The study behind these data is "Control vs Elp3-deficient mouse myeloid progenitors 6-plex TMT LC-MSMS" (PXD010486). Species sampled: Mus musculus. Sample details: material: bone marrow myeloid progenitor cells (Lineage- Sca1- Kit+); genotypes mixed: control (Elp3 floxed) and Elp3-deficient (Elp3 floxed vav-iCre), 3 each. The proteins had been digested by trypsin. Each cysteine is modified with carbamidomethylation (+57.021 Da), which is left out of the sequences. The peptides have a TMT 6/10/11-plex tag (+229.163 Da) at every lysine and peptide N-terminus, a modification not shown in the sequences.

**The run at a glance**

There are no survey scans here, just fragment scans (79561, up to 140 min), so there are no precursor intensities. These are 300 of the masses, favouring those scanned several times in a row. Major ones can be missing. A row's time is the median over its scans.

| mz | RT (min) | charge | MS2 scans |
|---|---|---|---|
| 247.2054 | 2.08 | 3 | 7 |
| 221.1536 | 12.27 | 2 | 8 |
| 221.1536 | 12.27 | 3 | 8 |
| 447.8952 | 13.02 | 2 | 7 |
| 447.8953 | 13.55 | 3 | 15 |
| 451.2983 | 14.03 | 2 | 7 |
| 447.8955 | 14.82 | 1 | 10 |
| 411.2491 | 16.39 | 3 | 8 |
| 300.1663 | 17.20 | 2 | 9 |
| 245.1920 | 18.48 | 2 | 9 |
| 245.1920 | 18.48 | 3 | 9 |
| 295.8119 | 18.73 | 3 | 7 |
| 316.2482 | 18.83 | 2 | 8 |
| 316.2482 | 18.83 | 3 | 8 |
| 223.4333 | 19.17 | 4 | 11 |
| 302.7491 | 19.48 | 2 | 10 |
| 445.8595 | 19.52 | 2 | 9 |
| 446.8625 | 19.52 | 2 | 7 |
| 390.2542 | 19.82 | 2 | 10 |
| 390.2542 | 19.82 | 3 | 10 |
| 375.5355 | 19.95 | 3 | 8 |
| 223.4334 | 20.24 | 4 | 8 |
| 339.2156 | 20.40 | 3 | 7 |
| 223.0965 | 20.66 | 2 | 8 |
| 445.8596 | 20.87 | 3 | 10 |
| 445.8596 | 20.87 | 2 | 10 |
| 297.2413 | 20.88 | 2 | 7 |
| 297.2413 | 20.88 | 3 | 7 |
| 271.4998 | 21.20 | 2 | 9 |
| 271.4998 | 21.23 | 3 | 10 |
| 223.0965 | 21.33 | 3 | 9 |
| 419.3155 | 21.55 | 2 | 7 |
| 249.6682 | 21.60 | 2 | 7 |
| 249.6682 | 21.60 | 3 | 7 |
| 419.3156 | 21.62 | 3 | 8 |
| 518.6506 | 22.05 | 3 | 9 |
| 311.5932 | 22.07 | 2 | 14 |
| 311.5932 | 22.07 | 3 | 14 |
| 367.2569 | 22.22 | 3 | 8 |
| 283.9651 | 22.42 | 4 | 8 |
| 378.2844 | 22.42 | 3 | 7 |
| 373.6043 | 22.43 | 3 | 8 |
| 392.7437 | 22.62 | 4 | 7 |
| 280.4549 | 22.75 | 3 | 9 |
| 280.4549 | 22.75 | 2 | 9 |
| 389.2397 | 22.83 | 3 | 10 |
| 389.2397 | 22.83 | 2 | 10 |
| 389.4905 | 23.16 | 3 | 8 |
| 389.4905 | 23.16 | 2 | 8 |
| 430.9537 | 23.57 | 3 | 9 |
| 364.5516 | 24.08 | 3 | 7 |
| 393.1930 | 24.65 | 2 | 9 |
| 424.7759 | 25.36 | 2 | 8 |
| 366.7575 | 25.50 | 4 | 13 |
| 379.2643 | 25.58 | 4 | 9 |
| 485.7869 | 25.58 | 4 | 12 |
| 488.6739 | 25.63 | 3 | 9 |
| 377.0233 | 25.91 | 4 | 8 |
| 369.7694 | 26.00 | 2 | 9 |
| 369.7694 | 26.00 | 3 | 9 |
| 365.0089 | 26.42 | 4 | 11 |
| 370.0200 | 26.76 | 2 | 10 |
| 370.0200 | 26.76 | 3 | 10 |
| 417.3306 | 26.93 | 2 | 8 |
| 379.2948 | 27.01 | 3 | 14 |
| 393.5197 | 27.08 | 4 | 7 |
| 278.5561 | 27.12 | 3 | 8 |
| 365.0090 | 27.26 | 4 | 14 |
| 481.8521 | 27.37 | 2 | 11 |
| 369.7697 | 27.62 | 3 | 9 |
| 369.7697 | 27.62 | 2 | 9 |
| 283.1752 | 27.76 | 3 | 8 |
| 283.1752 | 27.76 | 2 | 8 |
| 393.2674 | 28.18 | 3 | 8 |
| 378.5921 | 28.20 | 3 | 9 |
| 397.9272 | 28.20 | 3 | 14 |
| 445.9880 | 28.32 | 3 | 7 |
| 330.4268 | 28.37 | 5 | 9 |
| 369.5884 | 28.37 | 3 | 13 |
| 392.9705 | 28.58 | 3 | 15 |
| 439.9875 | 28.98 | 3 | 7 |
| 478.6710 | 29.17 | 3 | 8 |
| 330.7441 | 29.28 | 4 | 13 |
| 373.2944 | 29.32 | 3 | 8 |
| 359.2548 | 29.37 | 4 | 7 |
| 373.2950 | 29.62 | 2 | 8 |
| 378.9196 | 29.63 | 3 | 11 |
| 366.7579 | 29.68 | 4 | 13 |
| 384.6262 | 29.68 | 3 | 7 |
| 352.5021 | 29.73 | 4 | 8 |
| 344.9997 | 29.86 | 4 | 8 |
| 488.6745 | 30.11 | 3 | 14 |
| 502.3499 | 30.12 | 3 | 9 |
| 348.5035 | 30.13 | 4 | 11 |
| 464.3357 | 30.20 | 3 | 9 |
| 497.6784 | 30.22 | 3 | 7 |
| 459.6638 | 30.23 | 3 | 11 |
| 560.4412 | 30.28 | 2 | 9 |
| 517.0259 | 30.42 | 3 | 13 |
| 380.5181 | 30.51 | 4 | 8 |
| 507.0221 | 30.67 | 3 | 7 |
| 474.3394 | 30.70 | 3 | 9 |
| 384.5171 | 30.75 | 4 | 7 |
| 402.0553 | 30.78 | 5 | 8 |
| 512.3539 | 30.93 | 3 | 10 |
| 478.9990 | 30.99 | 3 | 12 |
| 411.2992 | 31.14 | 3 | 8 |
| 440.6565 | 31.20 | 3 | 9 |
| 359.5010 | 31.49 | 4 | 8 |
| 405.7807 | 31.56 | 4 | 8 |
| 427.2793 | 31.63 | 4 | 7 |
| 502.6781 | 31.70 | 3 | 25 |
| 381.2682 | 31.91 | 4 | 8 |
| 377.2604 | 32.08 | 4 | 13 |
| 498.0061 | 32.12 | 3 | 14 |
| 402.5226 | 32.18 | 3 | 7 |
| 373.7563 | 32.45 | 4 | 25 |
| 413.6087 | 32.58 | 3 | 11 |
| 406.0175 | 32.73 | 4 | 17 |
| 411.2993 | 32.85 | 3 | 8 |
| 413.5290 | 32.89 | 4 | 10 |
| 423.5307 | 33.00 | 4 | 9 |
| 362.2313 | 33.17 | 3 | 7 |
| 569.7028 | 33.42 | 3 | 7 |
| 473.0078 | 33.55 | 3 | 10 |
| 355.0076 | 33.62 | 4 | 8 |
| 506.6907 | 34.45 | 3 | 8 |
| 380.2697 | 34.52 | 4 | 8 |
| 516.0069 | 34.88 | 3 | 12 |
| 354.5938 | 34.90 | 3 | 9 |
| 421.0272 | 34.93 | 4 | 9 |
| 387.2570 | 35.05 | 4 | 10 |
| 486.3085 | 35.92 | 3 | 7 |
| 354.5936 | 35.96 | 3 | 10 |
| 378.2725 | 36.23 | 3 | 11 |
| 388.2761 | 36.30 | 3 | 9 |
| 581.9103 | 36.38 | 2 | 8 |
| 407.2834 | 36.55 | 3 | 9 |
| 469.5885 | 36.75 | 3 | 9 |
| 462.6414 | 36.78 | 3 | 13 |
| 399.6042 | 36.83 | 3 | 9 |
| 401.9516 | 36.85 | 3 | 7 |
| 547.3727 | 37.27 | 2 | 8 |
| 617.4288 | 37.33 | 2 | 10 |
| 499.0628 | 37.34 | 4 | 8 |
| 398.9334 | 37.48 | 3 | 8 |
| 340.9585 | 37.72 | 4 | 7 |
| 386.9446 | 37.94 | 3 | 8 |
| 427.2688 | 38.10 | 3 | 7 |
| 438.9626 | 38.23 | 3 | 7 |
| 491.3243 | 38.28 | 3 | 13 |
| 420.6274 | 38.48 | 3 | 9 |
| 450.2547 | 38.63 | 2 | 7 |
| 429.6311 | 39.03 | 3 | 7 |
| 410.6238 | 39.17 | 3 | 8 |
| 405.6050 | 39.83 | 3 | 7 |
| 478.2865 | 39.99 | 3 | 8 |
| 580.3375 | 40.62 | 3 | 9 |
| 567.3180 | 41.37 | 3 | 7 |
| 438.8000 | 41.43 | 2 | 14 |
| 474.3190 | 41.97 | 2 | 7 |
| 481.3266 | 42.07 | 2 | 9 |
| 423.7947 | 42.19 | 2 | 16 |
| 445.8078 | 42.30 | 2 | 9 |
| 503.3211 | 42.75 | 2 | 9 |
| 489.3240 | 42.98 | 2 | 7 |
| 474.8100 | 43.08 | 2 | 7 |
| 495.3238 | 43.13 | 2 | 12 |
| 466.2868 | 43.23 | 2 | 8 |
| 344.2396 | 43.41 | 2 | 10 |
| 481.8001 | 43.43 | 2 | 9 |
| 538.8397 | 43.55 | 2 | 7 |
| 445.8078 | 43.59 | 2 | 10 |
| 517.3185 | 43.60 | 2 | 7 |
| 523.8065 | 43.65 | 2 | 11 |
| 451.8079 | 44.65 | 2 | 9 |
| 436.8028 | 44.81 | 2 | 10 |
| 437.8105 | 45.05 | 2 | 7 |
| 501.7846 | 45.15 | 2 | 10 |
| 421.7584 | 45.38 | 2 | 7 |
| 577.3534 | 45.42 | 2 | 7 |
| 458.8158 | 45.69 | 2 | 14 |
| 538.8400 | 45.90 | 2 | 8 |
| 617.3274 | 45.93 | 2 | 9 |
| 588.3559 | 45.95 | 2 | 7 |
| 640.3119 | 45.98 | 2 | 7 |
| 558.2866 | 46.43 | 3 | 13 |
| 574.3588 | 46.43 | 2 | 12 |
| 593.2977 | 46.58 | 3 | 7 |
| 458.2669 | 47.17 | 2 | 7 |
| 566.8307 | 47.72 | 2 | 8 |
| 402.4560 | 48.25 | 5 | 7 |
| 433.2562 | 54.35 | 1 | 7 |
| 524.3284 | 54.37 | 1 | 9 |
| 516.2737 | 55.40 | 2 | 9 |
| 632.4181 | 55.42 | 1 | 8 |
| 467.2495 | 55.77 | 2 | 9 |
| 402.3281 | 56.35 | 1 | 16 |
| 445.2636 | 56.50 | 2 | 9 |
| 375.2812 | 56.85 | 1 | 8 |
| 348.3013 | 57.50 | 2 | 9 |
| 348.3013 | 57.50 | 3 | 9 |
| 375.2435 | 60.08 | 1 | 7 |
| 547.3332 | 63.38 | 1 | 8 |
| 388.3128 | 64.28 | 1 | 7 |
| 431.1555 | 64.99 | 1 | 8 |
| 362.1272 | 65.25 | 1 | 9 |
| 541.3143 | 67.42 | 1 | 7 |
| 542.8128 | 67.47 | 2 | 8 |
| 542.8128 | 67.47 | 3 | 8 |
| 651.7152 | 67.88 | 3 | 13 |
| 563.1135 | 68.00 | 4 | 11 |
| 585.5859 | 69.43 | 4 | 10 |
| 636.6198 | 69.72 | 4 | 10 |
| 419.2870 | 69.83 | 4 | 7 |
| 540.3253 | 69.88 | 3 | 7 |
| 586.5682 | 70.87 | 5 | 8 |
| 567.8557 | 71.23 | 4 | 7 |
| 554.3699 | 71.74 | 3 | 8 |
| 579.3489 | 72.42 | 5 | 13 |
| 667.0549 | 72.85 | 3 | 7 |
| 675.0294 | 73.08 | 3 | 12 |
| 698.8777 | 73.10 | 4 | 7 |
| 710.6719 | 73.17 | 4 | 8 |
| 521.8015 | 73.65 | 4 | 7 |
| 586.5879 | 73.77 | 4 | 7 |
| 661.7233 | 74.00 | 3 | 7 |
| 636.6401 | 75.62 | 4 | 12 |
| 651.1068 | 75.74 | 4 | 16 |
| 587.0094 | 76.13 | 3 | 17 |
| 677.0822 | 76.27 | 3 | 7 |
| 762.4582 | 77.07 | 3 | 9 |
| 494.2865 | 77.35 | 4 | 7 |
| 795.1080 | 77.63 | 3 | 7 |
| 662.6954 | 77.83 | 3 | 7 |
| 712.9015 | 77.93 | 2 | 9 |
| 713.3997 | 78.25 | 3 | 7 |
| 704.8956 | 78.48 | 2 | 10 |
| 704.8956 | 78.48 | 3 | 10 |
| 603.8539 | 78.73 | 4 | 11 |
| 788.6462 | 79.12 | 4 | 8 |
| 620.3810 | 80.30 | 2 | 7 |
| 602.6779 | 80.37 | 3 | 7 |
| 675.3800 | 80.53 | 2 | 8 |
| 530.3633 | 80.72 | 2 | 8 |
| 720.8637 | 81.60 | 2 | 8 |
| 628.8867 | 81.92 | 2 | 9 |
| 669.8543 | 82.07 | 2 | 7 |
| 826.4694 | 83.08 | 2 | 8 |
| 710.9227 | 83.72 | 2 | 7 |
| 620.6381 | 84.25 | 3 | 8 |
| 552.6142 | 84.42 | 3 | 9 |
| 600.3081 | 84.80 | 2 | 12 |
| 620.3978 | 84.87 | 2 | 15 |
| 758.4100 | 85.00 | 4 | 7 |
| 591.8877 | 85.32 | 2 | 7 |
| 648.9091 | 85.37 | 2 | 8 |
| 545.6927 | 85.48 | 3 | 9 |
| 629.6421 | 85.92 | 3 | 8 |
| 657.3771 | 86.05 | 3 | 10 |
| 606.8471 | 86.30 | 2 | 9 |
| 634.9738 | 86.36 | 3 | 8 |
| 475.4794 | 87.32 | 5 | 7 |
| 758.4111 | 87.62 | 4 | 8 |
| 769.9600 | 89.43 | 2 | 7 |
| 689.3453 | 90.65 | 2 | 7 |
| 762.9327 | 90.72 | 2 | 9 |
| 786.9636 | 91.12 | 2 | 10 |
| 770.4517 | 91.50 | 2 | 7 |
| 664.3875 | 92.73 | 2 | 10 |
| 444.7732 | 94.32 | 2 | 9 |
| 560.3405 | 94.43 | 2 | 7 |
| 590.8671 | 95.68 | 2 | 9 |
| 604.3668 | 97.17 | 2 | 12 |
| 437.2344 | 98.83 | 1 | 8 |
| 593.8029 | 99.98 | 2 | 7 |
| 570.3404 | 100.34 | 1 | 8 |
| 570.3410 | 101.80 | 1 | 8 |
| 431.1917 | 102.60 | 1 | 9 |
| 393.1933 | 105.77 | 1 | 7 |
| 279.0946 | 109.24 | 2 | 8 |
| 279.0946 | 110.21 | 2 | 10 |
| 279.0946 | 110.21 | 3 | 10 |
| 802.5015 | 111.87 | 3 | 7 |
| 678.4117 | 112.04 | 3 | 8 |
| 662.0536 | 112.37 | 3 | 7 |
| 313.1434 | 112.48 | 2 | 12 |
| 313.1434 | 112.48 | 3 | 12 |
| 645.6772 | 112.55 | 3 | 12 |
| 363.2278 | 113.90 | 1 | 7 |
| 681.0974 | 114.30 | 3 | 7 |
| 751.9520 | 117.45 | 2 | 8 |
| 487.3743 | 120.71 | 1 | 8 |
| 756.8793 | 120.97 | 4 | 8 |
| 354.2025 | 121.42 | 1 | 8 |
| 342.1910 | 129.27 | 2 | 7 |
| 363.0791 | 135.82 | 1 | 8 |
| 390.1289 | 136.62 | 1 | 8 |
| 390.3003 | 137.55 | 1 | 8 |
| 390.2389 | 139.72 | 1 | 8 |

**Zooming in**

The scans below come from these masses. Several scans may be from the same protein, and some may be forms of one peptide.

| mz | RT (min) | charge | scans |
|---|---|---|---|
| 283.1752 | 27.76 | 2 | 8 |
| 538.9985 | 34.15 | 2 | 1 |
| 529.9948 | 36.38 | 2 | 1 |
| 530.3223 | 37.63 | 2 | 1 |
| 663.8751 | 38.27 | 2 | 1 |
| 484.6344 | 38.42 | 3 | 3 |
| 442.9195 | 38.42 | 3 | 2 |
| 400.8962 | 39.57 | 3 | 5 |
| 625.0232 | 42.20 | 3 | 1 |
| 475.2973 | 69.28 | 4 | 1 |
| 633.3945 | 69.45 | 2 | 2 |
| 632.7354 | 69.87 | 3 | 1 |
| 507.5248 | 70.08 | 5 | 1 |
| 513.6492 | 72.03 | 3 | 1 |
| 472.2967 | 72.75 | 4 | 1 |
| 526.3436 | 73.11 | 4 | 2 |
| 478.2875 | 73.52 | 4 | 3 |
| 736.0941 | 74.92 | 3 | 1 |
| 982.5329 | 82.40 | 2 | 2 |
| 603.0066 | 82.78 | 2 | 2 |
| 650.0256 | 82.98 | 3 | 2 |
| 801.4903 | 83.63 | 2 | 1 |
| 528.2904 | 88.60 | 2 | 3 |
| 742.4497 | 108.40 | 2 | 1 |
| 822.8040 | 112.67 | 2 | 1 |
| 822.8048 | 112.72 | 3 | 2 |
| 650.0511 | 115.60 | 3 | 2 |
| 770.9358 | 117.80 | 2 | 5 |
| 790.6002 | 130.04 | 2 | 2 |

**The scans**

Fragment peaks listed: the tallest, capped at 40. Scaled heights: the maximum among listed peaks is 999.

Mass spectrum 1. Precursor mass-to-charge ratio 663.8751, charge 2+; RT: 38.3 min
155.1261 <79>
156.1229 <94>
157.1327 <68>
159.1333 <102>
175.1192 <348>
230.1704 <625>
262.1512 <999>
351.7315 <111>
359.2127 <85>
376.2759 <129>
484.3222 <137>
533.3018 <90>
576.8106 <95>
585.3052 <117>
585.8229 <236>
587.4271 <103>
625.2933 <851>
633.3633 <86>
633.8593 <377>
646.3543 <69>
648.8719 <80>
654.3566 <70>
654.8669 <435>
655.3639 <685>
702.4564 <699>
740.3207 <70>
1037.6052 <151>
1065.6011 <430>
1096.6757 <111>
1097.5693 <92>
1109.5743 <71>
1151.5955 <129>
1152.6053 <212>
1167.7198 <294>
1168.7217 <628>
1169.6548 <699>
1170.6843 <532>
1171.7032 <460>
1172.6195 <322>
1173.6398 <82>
Explained peaks: y1 = 175.1192; y2 = 262.1512; y5 = 625.2933; y6 = 740.3207; b1 = 587.4271; b2 = 702.4564; b5 = 1065.6011; b5++ = 533.3018; a5 = 1037.6052; prec-H2O++ = 654.8669; prec-NH3++ = 655.3639; intact tag = 230.1704
Proposed peptide: KDFSESR
Assignment confidence: medium, 80%
From: Heterogeneous nuclear ribonucleoprotein L (Hnrnpl, Q8R081), if the peptide is right

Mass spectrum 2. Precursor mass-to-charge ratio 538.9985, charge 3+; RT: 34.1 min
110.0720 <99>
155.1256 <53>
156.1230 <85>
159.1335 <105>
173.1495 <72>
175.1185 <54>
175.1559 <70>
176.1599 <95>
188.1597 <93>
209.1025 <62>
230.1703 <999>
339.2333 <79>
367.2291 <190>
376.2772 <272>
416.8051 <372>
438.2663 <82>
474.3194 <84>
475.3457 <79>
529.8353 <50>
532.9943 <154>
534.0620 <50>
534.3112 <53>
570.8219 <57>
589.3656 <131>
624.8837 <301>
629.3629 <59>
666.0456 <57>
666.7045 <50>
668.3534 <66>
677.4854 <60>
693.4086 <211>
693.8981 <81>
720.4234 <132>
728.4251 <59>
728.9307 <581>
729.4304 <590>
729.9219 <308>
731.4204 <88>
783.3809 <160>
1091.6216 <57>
Explained peaks: y1 = 376.2772; y2 = 475.3457; y3++ = 416.8051; y6++ = 624.8837; b1 = 367.2291; b4 = 783.3809; b5++ = 570.8219; a1 = 339.2333; prec-H2O+++ = 532.9943; immonium H = 110.0720; intact tag = 230.1703
Proposed peptide: HCQQKVK
Assignment confidence: fairly high, 85%
From: Coiled-coil domain-containing protein 30 (Ccdc30, Q8BVF4)

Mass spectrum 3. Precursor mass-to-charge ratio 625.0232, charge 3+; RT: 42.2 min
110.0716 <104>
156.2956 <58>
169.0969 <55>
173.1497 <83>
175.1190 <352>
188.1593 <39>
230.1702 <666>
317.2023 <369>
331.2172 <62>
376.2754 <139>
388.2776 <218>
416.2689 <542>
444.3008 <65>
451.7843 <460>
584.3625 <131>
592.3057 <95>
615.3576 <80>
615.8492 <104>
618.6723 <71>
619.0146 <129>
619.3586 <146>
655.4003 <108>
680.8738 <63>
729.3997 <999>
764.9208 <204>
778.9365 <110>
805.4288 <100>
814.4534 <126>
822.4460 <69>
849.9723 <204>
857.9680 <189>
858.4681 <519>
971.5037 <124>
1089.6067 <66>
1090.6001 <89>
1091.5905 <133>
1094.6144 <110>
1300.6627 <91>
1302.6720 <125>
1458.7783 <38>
Explained peaks: y1 = 175.1190; y6++ = 451.7843; y12++ = 680.8738; y14++ = 778.9365; b1 = 317.2023; b2 = 416.2689; b4 = 584.3625; b5 = 655.4003; b9 = 971.5037; b11++ = 729.3997; b12++ = 764.9208; b13++ = 814.4534; b14++ = 849.9723; a2 = 388.2776; prec-H2O+++ = 619.0146; prec-NH3+++ = 619.3586; internal PA = 169.0969; intact tag = 230.1702
Proposed peptide: SVPAASGGDKEAVAR
Assignment confidence: high, 99%
From: Neurabin-2 (Ppp1r9b, Q6R891)

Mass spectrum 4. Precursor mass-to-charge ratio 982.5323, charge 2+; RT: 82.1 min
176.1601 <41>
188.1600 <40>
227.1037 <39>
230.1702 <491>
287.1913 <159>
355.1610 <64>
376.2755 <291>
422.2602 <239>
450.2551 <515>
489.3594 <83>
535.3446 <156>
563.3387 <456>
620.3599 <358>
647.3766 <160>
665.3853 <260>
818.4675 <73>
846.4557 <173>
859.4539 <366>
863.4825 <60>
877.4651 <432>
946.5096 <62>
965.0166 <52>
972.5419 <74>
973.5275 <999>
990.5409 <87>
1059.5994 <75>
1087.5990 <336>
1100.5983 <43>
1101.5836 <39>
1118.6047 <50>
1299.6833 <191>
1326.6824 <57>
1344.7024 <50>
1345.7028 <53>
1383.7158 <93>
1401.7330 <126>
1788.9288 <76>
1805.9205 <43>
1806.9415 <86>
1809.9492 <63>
Explained peaks: nothing assigned
Proposed peptide: no reliable match

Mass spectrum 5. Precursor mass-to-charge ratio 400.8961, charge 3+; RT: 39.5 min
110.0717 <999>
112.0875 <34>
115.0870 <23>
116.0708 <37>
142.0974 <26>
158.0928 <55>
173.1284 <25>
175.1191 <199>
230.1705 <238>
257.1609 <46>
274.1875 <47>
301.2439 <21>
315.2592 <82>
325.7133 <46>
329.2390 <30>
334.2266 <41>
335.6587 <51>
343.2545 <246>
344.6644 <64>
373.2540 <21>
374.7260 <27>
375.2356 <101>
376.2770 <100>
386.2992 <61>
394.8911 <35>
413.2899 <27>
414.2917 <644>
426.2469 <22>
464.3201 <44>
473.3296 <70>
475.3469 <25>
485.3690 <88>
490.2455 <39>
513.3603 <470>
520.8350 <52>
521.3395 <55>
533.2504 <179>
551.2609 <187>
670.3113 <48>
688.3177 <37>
Explained peaks: nothing assigned
Proposed peptide: unidentified

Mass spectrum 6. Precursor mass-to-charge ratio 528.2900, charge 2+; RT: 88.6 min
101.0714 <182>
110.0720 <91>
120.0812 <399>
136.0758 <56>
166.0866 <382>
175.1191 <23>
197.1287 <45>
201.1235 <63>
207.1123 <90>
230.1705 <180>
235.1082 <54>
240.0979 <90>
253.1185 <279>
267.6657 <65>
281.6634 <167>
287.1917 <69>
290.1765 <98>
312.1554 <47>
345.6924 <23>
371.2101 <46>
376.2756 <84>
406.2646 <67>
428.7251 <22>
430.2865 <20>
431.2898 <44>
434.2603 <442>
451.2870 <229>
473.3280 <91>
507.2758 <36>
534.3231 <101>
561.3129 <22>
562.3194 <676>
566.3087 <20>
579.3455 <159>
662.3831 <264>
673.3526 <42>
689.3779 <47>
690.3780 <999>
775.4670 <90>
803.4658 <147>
Explained peaks: y1 = 166.0866; y2 = 253.1185; b1 = 287.1917; b2 = 434.2603; b3 = 562.3194; b4 = 690.3780; b5 = 803.4658; y2-H2O = 235.1082; b4-NH3 = 673.3526; a2 = 406.2646; a3 = 534.3231; a4 = 662.3831; a5 = 775.4670; internal IS = 201.1235; immonium Q = 101.0714; immonium F = 120.0812; intact tag = 230.1705
Proposed peptide: GFQQISF
Assignment confidence: high, 99%
From: DNA topoisomerase 2-alpha (Top2a, Q01320) (or a close relative)

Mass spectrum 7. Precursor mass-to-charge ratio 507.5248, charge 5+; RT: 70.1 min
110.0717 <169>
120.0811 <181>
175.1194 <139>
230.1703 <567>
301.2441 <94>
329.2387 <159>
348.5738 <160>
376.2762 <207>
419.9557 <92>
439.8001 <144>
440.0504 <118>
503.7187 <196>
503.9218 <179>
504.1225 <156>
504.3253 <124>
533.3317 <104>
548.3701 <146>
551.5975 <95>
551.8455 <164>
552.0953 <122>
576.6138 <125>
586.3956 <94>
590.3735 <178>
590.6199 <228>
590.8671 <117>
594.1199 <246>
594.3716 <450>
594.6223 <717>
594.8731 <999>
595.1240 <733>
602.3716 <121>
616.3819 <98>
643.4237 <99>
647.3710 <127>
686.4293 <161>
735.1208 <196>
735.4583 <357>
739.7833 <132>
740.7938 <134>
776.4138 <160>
Explained peaks: y1 = 175.1194; y5+++ = 348.5738; y7++ = 643.4237; y8+++ = 548.3701; y13+++ = 735.1208; b1 = 329.2387; b3 = 533.3317; b4 = 647.3710; b5 = 776.4138; a1 = 301.2441; prec-NH3^5 = 503.7187; immonium F = 120.0811; intact tag = 230.1703; prec-NH3^5 13C = 503.9218; prec-NH3^5 13C2 = 504.1225; prec-NH3^5 13C3 = 504.3253; y13+++ 13C = 735.4583
Proposed peptide: VFGNEIKLEKPKGR with an M+2 precursor
Assignment confidence: high, 99%
From: Nucleolin (Ncl, P09405)

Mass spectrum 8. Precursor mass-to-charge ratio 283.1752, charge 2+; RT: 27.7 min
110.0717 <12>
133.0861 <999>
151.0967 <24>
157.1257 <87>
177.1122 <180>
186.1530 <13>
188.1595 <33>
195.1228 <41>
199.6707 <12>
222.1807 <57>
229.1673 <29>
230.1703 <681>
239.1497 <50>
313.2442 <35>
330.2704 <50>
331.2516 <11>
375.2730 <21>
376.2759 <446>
Explained peaks: nothing assigned
Proposed peptide: none found

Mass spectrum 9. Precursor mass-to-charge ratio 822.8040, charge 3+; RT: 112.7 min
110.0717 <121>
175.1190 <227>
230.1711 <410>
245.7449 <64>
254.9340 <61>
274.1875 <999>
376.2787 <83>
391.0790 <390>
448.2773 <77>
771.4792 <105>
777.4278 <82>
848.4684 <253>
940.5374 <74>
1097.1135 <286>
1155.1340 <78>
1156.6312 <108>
Explained peaks: y1 = 175.1190; y2 = 274.1875; y7 = 771.4792; b2 = 448.2773; b5 = 777.4278; b11++ = 848.4684; b13++ = 940.5374; b16++ = 1097.1135; intact tag = 230.1711
Proposed peptide: FAISELFAKN(+0.98)DLAVVDVR
Assignment confidence: medium, 80%
From: Nucleolin (Ncl, P09405), if the peptide is right

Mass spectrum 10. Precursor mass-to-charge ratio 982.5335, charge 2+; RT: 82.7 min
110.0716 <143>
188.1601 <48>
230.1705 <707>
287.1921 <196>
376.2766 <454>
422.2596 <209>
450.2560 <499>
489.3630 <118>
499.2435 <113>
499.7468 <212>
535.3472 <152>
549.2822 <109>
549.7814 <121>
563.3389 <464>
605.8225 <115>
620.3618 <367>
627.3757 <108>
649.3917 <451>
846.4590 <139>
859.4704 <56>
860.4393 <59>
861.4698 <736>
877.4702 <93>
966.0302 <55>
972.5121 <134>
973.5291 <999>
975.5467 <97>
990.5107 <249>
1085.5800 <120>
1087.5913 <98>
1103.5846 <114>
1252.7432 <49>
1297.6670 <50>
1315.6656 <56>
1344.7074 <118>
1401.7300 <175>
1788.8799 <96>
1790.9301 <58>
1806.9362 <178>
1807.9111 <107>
Explained peaks: y1 = 376.2766; y2 = 489.3630; y3 = 649.3917; y5 = 861.4698; y9 = 1344.7074; y10 = 1401.7300; b1 = 287.1921; b2 = 450.2560; b3 = 563.3389; b4 = 620.3618; b7 = 990.5107; b10 = 1315.6656; b8-H2O = 1085.5800; b10-H2O = 1297.6670; a2 = 422.2596; a3 = 535.3472; prec-H2O++ = 973.5291; intact tag = 230.1705
Proposed peptide: GYLGP(+15.99)EQLPDCLK
Assignment confidence: very low, 30%
From: Malate dehydrogenase, mitochondrial (Mdh2, P08249), if the peptide is right

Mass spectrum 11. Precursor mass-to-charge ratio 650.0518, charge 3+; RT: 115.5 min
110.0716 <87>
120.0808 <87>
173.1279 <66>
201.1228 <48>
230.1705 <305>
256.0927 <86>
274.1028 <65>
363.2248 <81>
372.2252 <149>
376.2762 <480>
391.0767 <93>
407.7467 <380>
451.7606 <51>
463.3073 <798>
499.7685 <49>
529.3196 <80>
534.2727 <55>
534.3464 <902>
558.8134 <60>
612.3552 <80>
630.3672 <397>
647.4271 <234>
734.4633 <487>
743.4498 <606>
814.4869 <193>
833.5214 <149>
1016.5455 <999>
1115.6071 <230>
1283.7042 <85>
Explained peaks: y1 = 376.2762; y2 = 463.3073; y3 = 534.3464; y4 = 647.4271; y5 = 734.4633; y6 = 833.5214; b3 = 529.3196; b4 = 630.3672; b5 = 743.4498; b6 = 814.4869; b8 = 1016.5455; b9 = 1115.6071; b4-H2O = 612.3552; b11-H2O = 1283.7042; internal SL-CO = 173.1279; internal SL = 201.1228; internal ASD-H2O = 256.0927; internal ASD = 274.1028; intact tag = 230.1705
Proposed peptide: GLETIASDVVSLASK
Assignment confidence: high, 99%
From: Dihydrolipoyllysine-residue acetyltransferase component of pyruvate dehydrogenase complex, mitochondrial (Dlat, Q8BMF4)

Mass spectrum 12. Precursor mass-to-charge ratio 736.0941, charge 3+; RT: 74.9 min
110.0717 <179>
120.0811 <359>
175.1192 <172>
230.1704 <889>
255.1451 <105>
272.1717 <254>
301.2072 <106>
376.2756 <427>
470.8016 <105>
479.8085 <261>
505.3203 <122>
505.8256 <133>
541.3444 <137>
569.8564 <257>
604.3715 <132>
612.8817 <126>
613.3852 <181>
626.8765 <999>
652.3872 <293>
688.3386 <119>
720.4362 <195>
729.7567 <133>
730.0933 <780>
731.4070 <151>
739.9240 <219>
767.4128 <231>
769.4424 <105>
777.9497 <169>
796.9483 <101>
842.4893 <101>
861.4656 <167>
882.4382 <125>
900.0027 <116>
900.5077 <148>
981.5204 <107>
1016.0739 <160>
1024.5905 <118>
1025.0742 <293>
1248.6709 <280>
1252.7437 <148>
Explained peaks: nothing assigned
Proposed peptide: unassigned

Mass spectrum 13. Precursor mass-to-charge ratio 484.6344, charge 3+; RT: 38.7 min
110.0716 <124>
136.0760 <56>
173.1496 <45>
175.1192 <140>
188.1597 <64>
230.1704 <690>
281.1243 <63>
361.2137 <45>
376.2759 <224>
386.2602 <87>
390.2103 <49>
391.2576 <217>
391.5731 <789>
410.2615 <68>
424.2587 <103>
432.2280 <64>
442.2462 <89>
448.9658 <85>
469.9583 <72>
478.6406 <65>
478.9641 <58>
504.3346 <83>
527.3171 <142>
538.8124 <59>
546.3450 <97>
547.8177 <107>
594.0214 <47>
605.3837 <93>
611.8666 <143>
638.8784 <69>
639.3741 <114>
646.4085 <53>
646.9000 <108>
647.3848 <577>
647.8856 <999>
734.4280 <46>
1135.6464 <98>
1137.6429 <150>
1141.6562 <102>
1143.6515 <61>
Explained peaks: y1 = 376.2759; y3 = 504.3346; y4 = 605.3837; b3++ = 424.2587; b6++ = 538.8124; intact tag = 230.1704
Proposed peptide: EKMTAGK
Assignment confidence: fairly high, 85%
From: cDNA sequence BC034090 (BC034090, A0A087WP46)

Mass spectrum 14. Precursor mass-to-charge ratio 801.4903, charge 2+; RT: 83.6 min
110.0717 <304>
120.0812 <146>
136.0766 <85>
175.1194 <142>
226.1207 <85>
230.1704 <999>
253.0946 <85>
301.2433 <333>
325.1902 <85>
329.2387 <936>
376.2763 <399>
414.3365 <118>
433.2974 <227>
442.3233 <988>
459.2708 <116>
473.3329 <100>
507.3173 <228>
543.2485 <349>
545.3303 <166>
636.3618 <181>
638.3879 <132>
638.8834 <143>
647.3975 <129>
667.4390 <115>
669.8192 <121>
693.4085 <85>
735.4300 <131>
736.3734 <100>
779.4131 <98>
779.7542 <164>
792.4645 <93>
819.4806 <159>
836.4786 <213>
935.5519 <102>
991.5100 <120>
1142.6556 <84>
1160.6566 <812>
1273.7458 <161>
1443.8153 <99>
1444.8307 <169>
Explained peaks: y1 = 376.2763; y2 = 507.3173; y3 = 636.3618; y4 = 735.4300; y5 = 836.4786; y6 = 935.5519; y8 = 1160.6566; y9 = 1273.7458; b1 = 329.2387; b2 = 442.3233; b4 = 667.4390; y6-H2O++ = 459.2708; y8-H2O = 1142.6556; a1 = 301.2433; internal PQ = 226.1207; internal PQV = 325.1902; intact tag = 230.1704
Proposed peptide: VIPQVTVEMK
Assignment confidence: high, 99%
From: DNA topoisomerase 2-alpha (Top2a, Q01320)

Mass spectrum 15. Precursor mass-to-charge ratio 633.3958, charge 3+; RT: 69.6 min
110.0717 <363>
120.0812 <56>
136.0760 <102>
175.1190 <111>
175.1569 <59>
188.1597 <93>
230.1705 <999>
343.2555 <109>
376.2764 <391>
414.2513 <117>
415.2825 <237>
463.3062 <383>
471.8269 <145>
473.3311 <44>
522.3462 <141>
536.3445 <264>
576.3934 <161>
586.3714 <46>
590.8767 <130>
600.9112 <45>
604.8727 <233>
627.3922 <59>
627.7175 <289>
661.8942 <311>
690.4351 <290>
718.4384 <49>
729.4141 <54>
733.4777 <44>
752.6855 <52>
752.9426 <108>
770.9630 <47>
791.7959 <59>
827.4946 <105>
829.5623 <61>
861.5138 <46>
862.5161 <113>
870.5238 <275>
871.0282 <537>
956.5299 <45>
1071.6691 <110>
Explained peaks: y1 = 376.2764; y2 = 463.3062; y3 = 576.3934; y4 = 690.4351; y5 = 827.4946; y5++ = 414.2513; y6 = 956.5299; b1 = 343.2555; b3 = 829.5623; b3++ = 415.2825; b4++ = 471.8269; b5 = 1071.6691; b5++ = 536.3445; b6++ = 604.8727; b7++ = 661.8942; b8++ = 718.4384; b9-H2O++ = 752.9426; prec-H2O+++ = 627.3922; prec-NH3+++ = 627.7175; immonium H = 110.0717; intact tag = 230.1705
Proposed peptide: LKEIEHNLSK
Assignment confidence: high, 99%
From: DNA repair protein RAD50 (Rad50, P70388)

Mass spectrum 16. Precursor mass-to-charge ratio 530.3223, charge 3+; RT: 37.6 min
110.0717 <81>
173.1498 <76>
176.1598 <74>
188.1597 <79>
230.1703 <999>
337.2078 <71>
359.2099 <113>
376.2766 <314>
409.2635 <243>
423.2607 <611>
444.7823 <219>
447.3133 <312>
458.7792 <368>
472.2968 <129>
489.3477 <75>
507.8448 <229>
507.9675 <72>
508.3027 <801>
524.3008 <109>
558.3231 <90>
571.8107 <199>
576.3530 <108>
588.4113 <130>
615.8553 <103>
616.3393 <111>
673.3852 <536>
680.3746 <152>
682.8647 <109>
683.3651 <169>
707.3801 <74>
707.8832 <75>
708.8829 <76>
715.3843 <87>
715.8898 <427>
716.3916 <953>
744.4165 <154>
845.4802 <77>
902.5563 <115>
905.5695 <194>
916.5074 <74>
Explained peaks: y1 = 376.2766; y2 = 447.3133; y3 = 576.3530; y4++ = 337.2078; b1 = 359.2099; b3++ = 423.2607; b4++ = 458.7792; intact tag = 230.1703
Proposed peptide: Q(+0.98)KEAPEAK
Assignment confidence: high, 99%
From: Nucleolin (Ncl, P09405)

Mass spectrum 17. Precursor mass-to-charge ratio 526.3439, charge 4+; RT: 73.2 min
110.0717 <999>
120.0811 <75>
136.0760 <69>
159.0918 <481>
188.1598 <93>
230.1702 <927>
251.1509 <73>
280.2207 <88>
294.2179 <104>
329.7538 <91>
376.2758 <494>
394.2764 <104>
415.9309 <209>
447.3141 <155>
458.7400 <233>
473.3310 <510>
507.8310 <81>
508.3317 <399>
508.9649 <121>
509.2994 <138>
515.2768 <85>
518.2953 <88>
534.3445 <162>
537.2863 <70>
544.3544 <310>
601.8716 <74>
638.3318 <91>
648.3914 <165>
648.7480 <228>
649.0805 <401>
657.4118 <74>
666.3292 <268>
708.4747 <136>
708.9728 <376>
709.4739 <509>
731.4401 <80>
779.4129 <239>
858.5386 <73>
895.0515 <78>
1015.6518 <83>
Explained peaks: y1 = 376.2758; y2 = 473.3310; y5++ = 544.3544; y6++ = 601.8716; b1++ = 294.2179; b3++ = 394.2764; b5 = 1015.6518; b5++ = 508.3317; immonium W = 159.0918; intact tag = 230.1702
Proposed peptide: KVTLDWAKPK
Assignment confidence: high, 99%
From: Nucleolin (Ncl, P09405)

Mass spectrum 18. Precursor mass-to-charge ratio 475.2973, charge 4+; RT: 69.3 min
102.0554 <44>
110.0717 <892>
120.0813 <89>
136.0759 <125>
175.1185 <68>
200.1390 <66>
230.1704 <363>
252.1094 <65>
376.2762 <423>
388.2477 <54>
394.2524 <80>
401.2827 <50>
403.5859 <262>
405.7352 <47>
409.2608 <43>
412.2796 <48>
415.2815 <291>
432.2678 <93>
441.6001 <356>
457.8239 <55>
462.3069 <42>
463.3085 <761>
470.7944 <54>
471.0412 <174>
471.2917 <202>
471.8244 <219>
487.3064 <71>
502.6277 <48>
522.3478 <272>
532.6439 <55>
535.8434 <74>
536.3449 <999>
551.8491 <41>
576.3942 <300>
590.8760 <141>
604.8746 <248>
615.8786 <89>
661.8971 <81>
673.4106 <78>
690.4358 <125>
The same neutral mass as scan 15, at another charge and at about the same time. The peaks in common include scan 15's b4++, b5++, b6++, b7++, y1, y2, y3 and y4.
Explained peaks: y1 = 376.2762; y2 = 463.3085; y3 = 576.3942; y4 = 690.4358; b3++ = 415.2815; b4++ = 471.8244; b5++ = 536.3449; b6++ = 604.8746; b6+++ = 403.5859; b7++ = 661.8971; b7+++ = 441.6001; y4-NH3 = 673.4106; y5-NH3++ = 405.7352; prec-H2O++++ = 470.7944; prec-NH3++++ = 471.0412; internal HN = 252.1094; internal KE = 487.3064; immonium E = 102.0554; immonium H = 110.0717; intact tag = 230.1704; prec-NH3++++ 13C = 471.2917
Proposed peptide: LKEIEHNLSK
Assignment confidence: high, 99%
From: DNA repair protein RAD50 (Rad50, P70388)

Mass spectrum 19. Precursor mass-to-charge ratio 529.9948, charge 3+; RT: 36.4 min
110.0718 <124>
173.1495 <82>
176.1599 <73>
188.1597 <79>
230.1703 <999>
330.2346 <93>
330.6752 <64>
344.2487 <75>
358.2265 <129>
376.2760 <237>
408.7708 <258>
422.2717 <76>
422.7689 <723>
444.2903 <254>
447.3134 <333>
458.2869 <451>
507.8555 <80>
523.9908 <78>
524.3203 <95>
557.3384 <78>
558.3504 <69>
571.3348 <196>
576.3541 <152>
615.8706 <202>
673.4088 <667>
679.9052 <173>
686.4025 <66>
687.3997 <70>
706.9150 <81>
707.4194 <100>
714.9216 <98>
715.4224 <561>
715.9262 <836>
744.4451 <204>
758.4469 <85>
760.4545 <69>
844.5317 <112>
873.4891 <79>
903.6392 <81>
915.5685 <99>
Compared with scan 16, this peptide measures about 0.98 Da lighter. The peaks in common include that scan's y1, y2 and y3. Moved by the same mass, divided by the ion's charge: scan 16's b1 to 358.2265, b3++ to 422.7689, b4++ to 458.2869.
Explained peaks: y1 = 376.2760; y2 = 447.3134; y3 = 576.3541; y4 = 673.4088; y5 = 744.4451; y6 = 873.4891; y7++ = 615.8706; b1 = 358.2265; b3 = 844.5317; b3++ = 422.7689; b4 = 915.5685; b4++ = 458.2869; b6++ = 571.3348; y3-H2O = 558.3504; a1 = 330.2346; prec-H2O+++ = 523.9908; prec-NH3+++ = 524.3203; intact tag = 230.1703
Proposed peptide: QKEAPEAK
Assignment confidence: high, 99%
From: Nucleolin (Ncl, P09405)

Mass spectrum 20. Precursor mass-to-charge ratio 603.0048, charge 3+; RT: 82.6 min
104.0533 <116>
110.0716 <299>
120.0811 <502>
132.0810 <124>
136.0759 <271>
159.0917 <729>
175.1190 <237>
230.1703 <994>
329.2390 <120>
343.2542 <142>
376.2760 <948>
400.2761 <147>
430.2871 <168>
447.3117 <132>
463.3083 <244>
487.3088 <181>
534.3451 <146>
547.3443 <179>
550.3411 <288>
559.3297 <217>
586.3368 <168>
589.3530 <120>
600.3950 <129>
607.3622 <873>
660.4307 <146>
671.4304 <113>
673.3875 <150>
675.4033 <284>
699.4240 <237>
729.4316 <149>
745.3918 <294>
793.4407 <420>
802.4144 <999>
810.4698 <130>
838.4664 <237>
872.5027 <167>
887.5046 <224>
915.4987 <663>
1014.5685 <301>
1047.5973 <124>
Explained peaks: y1 = 376.2760; y2 = 463.3083; y3 = 550.3411; y4 = 607.3622; y5 = 793.4407; b2 = 430.2871; b3 = 559.3297; b5 = 745.3918; b6 = 802.4144; b7 = 915.4987; b8 = 1014.5685; y4-H2O = 589.3530; a7 = 887.5046; immonium W = 159.0917; intact tag = 230.1703
Proposed peptide: SIQ(+0.98)ADGLVWGSSK
Assignment confidence: high, 98%
From: Elongation factor 1-beta (Eef1b, O70251)

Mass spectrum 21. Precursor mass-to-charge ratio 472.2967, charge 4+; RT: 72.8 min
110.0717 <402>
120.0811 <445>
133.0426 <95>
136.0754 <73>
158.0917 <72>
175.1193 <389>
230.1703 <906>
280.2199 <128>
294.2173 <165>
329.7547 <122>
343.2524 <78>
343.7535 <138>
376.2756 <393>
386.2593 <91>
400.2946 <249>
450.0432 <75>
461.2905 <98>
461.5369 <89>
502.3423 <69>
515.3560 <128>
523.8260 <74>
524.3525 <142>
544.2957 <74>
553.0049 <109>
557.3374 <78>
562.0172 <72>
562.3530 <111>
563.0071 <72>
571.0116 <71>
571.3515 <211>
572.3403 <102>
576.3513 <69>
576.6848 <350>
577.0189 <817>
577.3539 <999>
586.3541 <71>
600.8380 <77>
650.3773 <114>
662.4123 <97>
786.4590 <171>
Explained peaks: y1 = 175.1193; y6++ = 544.2957; y7++ = 600.8380; y8++ = 650.3773; b1++ = 294.2173; b2++ = 343.7535; b3++ = 400.2946; b5++ = 524.3525; b8+++ = 571.3515; y1-NH3 = 158.0917; y2-NH3 = 515.3560; y3-NH3 = 662.4123; immonium F = 120.0811; immonium C(cam) = 133.0426; intact tag = 230.1703
Proposed peptide: KVLFTCFKR
Assignment confidence: fairly high, 95%
From: DNA topoisomerase 2-alpha (Top2a, Q01320) (or a close relative)

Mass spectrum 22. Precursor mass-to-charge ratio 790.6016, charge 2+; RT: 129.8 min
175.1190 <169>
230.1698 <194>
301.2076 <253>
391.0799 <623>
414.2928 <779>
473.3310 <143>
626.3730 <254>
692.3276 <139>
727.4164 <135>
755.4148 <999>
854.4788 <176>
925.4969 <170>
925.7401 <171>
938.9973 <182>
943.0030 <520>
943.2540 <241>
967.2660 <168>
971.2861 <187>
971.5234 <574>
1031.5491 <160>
Explained peaks: nothing assigned
Proposed peptide: unknown

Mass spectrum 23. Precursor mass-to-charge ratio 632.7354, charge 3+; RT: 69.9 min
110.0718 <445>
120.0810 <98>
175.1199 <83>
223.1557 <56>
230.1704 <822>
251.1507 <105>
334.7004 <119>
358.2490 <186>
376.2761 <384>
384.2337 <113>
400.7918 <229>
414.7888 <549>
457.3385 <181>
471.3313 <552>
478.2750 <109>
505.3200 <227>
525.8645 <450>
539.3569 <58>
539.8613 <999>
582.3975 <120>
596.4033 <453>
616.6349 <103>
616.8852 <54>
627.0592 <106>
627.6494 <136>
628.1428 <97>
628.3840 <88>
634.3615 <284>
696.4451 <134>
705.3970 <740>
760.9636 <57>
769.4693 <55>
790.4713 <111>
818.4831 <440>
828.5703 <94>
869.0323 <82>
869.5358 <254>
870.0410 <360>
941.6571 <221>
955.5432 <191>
Explained peaks: y1 = 376.2761; y2 = 505.3200; y3 = 634.3615; y4 = 705.3970; y5 = 818.4831; y6 = 955.5432; y6++ = 478.2750; b2++ = 358.2490; b3 = 828.5703; b3++ = 414.7888; b4 = 941.6571; b4++ = 471.3313; b5++ = 539.8613; b6++ = 596.4033; b8++ = 696.4451; b9++ = 760.9636; prec-NH3+++ = 627.0592; internal LH-CO = 223.1557; internal LH = 251.1507; immonium H = 110.0718; intact tag = 230.1704
Proposed peptide: KQLLHLAEEK
Assignment confidence: high, 99%
From: Vigilin (Hdlbp, Q8VDJ3)

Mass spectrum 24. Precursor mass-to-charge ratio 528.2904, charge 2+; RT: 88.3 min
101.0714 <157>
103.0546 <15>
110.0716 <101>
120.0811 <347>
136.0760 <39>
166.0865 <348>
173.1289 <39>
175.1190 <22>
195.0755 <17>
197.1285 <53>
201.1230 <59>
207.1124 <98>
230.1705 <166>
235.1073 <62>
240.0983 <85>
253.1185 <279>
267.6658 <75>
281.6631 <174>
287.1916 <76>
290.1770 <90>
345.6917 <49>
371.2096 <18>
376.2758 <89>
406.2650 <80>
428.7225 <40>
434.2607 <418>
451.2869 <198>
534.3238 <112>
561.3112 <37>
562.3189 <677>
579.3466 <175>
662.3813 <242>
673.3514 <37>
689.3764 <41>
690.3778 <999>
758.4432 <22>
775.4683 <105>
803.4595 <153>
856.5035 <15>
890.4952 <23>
Same precursor as scan 6 and at about the same time. The peaks in common include scan 6's b1, b2, b3, b4, b5, y1 and y2.
Explained peaks: y1 = 166.0865; y2 = 253.1185; b1 = 287.1916; b2 = 434.2607; b3 = 562.3189; b4 = 690.3778; b5 = 803.4595; b6 = 890.4952; y2-H2O = 235.1073; b4-NH3 = 673.3514; a2 = 406.2650; a3 = 534.3238; a4 = 662.3813; a5 = 775.4683; internal IS-CO = 173.1289; internal IS = 201.1230; immonium Q = 101.0714; immonium F = 120.0811; intact tag = 230.1705
Proposed peptide: GFQQISF
Assignment confidence: high, 99%
From: DNA topoisomerase 2-alpha (Top2a, Q01320) (or a close relative)

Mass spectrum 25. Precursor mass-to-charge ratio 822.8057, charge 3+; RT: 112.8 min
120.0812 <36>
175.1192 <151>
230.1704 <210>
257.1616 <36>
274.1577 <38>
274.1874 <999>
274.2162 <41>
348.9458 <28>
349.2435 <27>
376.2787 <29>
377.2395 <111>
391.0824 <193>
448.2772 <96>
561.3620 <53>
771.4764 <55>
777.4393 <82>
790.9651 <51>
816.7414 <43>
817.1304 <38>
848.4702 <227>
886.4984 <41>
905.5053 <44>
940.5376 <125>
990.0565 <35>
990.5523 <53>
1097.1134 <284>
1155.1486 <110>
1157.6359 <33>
Explained peaks: y1 = 175.1192; y2 = 274.1874; y7 = 771.4764; y8 = 886.4984; b1 = 377.2395; b2 = 448.2772; b3 = 561.3620; b5 = 777.4393; b10++ = 790.9651; b11++ = 848.4702; b13++ = 940.5376; b14++ = 990.0565; b16++ = 1097.1134; y2-NH3 = 257.1616; a1 = 349.2435; prec-NH3+++ = 817.1304; immonium F = 120.0812; intact tag = 230.1704; b14++ 13C = 990.5523
Proposed peptide: FAISELFAKN(+0.98)DLAVVDVR
Assignment confidence: fairly high, 95%
From: Nucleolin (Ncl, P09405)

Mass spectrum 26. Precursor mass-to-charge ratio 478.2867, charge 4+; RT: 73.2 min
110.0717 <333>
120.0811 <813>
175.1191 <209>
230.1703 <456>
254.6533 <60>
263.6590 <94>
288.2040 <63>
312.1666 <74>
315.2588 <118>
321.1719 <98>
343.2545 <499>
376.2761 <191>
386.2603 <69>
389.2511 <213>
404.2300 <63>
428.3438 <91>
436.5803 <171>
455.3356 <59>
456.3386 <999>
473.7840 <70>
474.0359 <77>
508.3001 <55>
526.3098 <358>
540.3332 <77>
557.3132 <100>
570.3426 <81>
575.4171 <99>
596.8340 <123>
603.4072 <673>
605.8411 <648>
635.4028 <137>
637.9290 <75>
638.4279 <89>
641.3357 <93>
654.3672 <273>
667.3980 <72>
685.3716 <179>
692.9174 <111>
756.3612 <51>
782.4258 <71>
Explained peaks: y1 = 175.1191; y2 = 288.2040; y3 = 389.2511; y4 = 526.3098; y4++ = 263.6590; y5 = 641.3357; y5++ = 321.1719; y6 = 756.3612; y7++ = 557.3132; y8++ = 605.8411; y8+++ = 404.2300; y9++ = 654.3672; y9+++ = 436.5803; b1 = 343.2545; b2 = 456.3386; b3 = 603.4072; b7++ = 635.4028; b8++ = 692.9174; y4-H2O = 508.3001; y4-H2O++ = 254.6533; y5-H2O++ = 312.1666; y8-H2O++ = 596.8340; a1 = 315.2588; a2 = 428.3438; a3 = 575.4171; prec-H2O++++ = 473.7840; prec-NH3++++ = 474.0359; internal PKD = 570.3426; internal PPKD = 667.3980; internal PKDD = 685.3716; internal PPKDD = 782.4258; immonium H = 110.0717; immonium F = 120.0811; intact tag = 230.1703
Proposed peptide: LLFPPKDDHTLR
Assignment confidence: high, 99%
From: DNA topoisomerase 2-alpha (Top2a, Q01320)

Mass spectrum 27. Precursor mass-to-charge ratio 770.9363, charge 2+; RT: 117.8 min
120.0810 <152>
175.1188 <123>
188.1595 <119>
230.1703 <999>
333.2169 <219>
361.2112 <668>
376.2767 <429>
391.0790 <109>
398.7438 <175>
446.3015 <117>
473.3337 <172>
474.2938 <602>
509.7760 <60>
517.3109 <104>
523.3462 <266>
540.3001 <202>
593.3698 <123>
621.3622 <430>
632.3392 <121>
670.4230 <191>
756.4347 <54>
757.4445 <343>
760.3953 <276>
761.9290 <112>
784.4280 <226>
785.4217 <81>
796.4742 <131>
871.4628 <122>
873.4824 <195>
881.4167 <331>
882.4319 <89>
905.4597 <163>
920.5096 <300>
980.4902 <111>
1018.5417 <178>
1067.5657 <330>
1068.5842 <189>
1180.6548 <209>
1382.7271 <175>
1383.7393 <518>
Explained peaks: y1 = 376.2767; y2 = 523.3462; y3 = 670.4230; y4 = 757.4445; y5 = 920.5096; y6 = 1067.5657; y7 = 1180.6548; b1 = 361.2112; b2 = 474.2938; b3 = 621.3622; b4 = 784.4280; b5 = 871.4628; b6 = 1018.5417; a1 = 333.2169; a2 = 446.3015; a3 = 593.3698; a4 = 756.4347; prec-H2O++ = 761.9290; immonium F = 120.0810; intact tag = 230.1703
Proposed peptide: MLFYSFFK
Assignment confidence: high, 99%
From: U6 snRNA-associated Sm-like protein LSm2 (Lsm2, O35900)

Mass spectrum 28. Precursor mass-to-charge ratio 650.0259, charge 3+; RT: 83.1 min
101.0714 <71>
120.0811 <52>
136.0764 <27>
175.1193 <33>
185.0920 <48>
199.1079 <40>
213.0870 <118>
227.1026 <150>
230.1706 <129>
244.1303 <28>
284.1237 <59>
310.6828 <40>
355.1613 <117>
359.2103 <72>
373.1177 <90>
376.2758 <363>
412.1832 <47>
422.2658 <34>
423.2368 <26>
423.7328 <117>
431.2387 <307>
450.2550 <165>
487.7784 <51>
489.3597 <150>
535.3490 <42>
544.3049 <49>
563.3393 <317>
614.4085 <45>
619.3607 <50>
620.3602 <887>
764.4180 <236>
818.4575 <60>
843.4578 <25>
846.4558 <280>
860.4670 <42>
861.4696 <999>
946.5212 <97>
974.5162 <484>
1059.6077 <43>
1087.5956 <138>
Explained peaks: y1 = 376.2758; y2 = 489.3597; y4 = 764.4180; y5 = 861.4696; y5++ = 431.2387; y6++ = 487.7784; b2 = 450.2550; b3 = 563.3393; b4 = 620.3602; b6 = 846.4558; b7 = 974.5162; b8 = 1087.5956; y5-H2O = 843.4578; a3 = 535.3490; a6 = 818.4575; a7 = 946.5212; a8 = 1059.6077; internal PD-CO = 185.0920; internal PE-CO = 199.1079; internal PD = 213.0870; internal PE = 227.1026; internal GPE = 284.1237; internal PEQ = 355.1613; internal PDC = 373.1177; internal GPEQ = 412.1832; immonium Q = 101.0714; immonium Y = 136.0764; intact tag = 230.1706
Proposed peptide: GYLGPEQLPDCLK
Assignment confidence: high, 99%
From: Malate dehydrogenase, mitochondrial (Mdh2, P08249)

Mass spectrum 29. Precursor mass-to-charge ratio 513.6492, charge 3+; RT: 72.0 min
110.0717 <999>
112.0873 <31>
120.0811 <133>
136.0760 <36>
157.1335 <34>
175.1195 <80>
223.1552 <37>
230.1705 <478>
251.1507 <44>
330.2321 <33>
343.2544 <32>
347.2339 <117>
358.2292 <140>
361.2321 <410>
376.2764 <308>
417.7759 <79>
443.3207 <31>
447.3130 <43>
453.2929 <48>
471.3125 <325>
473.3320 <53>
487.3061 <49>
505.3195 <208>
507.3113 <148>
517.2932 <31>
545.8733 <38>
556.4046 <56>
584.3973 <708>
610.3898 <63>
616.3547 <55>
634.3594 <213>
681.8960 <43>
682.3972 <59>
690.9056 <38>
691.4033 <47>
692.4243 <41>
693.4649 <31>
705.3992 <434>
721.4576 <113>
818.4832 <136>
Compared with scan 23, the neutral mass is about 357.26 Da lighter. The peaks in common include scan 23's y1, y2, y3, y4 and y5. Moved by the same mass, divided by the ion's charge: scan 23's b3 to 471.3125 (b2 here), b4 to 584.3973 (b3 here), b5++ to 361.2321 (b4++ here), b6++ to 417.7759 (b5++ here).
Explained peaks: y1 = 376.2764; y2 = 505.3195; y3 = 634.3594; y4 = 705.3992; y5 = 818.4832; b1 = 358.2292; b2 = 471.3125; b3 = 584.3973; b4 = 721.4576; b4++ = 361.2321; b5++ = 417.7759; b6++ = 453.2929; y2-H2O = 487.3061; y3-H2O = 616.3547; a1 = 330.2321; a2 = 443.3207; a3 = 556.4046; a4 = 693.4649; internal LH-CO = 223.1552; internal LH = 251.1507; immonium H = 110.0717; intact tag = 230.1705
Proposed peptide: QLLHLAEEK
Assignment confidence: high, 99%
From: Vigilin (Hdlbp, Q8VDJ3)

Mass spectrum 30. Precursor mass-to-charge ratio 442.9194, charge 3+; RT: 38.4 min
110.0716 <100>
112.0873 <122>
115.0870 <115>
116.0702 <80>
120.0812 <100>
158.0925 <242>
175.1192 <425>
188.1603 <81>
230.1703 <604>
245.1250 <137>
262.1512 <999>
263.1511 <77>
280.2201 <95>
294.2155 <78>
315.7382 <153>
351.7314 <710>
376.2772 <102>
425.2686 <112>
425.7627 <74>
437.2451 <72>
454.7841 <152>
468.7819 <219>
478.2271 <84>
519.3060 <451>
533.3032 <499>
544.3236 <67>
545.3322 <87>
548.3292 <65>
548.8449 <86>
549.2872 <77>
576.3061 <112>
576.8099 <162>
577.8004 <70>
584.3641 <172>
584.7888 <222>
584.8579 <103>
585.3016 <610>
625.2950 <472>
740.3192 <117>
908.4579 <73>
Explained peaks: y1 = 175.1192; y2 = 262.1512; y4 = 478.2271; y5 = 625.2950; y6 = 740.3192; b1++ = 294.2155; b2++ = 351.7314; b3++ = 425.2686; b4++ = 468.7819; b5++ = 533.3032; y1-NH3 = 158.0925; y2-NH3 = 245.1250; prec-NH3+++ = 437.2451; immonium R-NH3 = 112.0873; immonium F = 120.0812; intact tag = 230.1703
Proposed peptide: KDFSESR
Assignment confidence: high, 99%
From: Heterogeneous nuclear ribonucleoprotein L (Hnrnpl, Q8R081)

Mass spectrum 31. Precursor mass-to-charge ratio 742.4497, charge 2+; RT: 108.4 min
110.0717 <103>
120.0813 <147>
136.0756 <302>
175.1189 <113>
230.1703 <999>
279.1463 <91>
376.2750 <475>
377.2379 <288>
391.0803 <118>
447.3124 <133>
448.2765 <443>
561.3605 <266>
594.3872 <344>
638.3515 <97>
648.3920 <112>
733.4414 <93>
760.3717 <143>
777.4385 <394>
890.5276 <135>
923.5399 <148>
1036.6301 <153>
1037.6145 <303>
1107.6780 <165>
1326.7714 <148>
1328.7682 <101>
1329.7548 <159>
Against scan 25, this peptide measures about 982.51 Da lighter. The peaks in common include scan 25's b1, b2, b3 and b5.
Explained peaks: y1 = 376.2750; y2 = 447.3124; y3 = 594.3872; y6 = 923.5399; y7 = 1036.6301; y8 = 1107.6780; b1 = 377.2379; b2 = 448.2765; b3 = 561.3605; b4 = 648.3920; b5 = 777.4385; b6 = 890.5276; prec-H2O++ = 733.4414; immonium F = 120.0813; intact tag = 230.1703
Proposed peptide: FAISELFAK
Assignment confidence: high, 99%
From: Nucleolin (Ncl, P09405)

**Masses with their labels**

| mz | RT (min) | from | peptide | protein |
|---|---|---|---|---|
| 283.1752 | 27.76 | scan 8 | unlabelled | - |
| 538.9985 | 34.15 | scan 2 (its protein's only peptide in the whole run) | HCQQKVK | Ccdc30 (rests on one peptide) |
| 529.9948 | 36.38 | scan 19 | QKEAPEAK | Ncl |
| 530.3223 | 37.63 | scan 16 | Q(+0.98)KEAPEAK | Ncl |
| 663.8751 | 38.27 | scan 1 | KDFSESR (uncertain) | Hnrnpl, if the peptide is right |
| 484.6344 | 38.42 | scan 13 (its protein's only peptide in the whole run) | EKMTAGK | cDNA sequence BC034090 (A0A087WP46) (rests on one peptide) |
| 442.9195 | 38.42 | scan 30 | KDFSESR | Hnrnpl |
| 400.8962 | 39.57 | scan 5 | unlabelled | - |
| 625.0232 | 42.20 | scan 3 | SVPAASGGDKEAVAR | Ppp1r9b |
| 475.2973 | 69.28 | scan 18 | LKEIEHNLSK | Rad50 |
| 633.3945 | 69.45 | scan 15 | LKEIEHNLSK | Rad50 |
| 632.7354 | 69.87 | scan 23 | KQLLHLAEEK | Hdlbp |
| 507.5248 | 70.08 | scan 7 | VFGNEIKLEKPKGR with an M+2 precursor | Ncl |
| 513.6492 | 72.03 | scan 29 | QLLHLAEEK | Hdlbp |
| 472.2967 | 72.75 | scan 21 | KVLFTCFKR | Top2a (or a close relative) |
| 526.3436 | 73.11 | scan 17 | KVTLDWAKPK | Ncl |
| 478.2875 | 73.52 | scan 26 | LLFPPKDDHTLR | Top2a |
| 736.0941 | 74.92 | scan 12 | unlabelled | - |
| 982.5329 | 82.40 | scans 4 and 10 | GYLGP(+15.99)EQLPDCLK (only a guess) | Mdh2, if the peptide is right |
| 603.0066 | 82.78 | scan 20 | SIQ(+0.98)ADGLVWGSSK | Eef1b |
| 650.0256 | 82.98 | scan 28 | GYLGPEQLPDCLK | Mdh2 |
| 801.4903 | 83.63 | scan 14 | VIPQVTVEMK | Top2a |
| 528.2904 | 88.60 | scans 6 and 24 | GFQQISF | Top2a (or a close relative) |
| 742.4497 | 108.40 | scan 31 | FAISELFAK | Ncl |
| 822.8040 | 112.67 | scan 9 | FAISELFAKN(+0.98)DLAVVDVR (uncertain) | Ncl, if the peptide is right |
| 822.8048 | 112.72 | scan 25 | FAISELFAKN(+0.98)DLAVVDVR | Ncl |
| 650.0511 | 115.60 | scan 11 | GLETIASDVVSLASK | Dlat |
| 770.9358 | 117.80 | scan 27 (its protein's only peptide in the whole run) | MLFYSFFK | Lsm2 (rests on one peptide) |
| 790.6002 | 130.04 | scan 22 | unlabelled | - |

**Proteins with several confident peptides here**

- Scans 6, 14, 21, 24 and 26: 4 peptides of DNA topoisomerase 2-alpha (Top2a, Q01320). These scans cover residues 306-312, 727-735, 815-826 and 1217-1226 of its 1528 residues. 2 of the peptides could also come from a close relative.
- Scans 7, 16, 17, 19, 25 and 31: 5 peptides of Nucleolin (Ncl, P09405). These scans cover residues 289-296, 327-344, 373-386 and 636-645 of its 707 residues. Scan 9 may belong here too.
- Scans 23 and 29: 2 peptides of Vigilin (Hdlbp, Q8VDJ3). These scans cover residues 714-723 of its 1268 residues.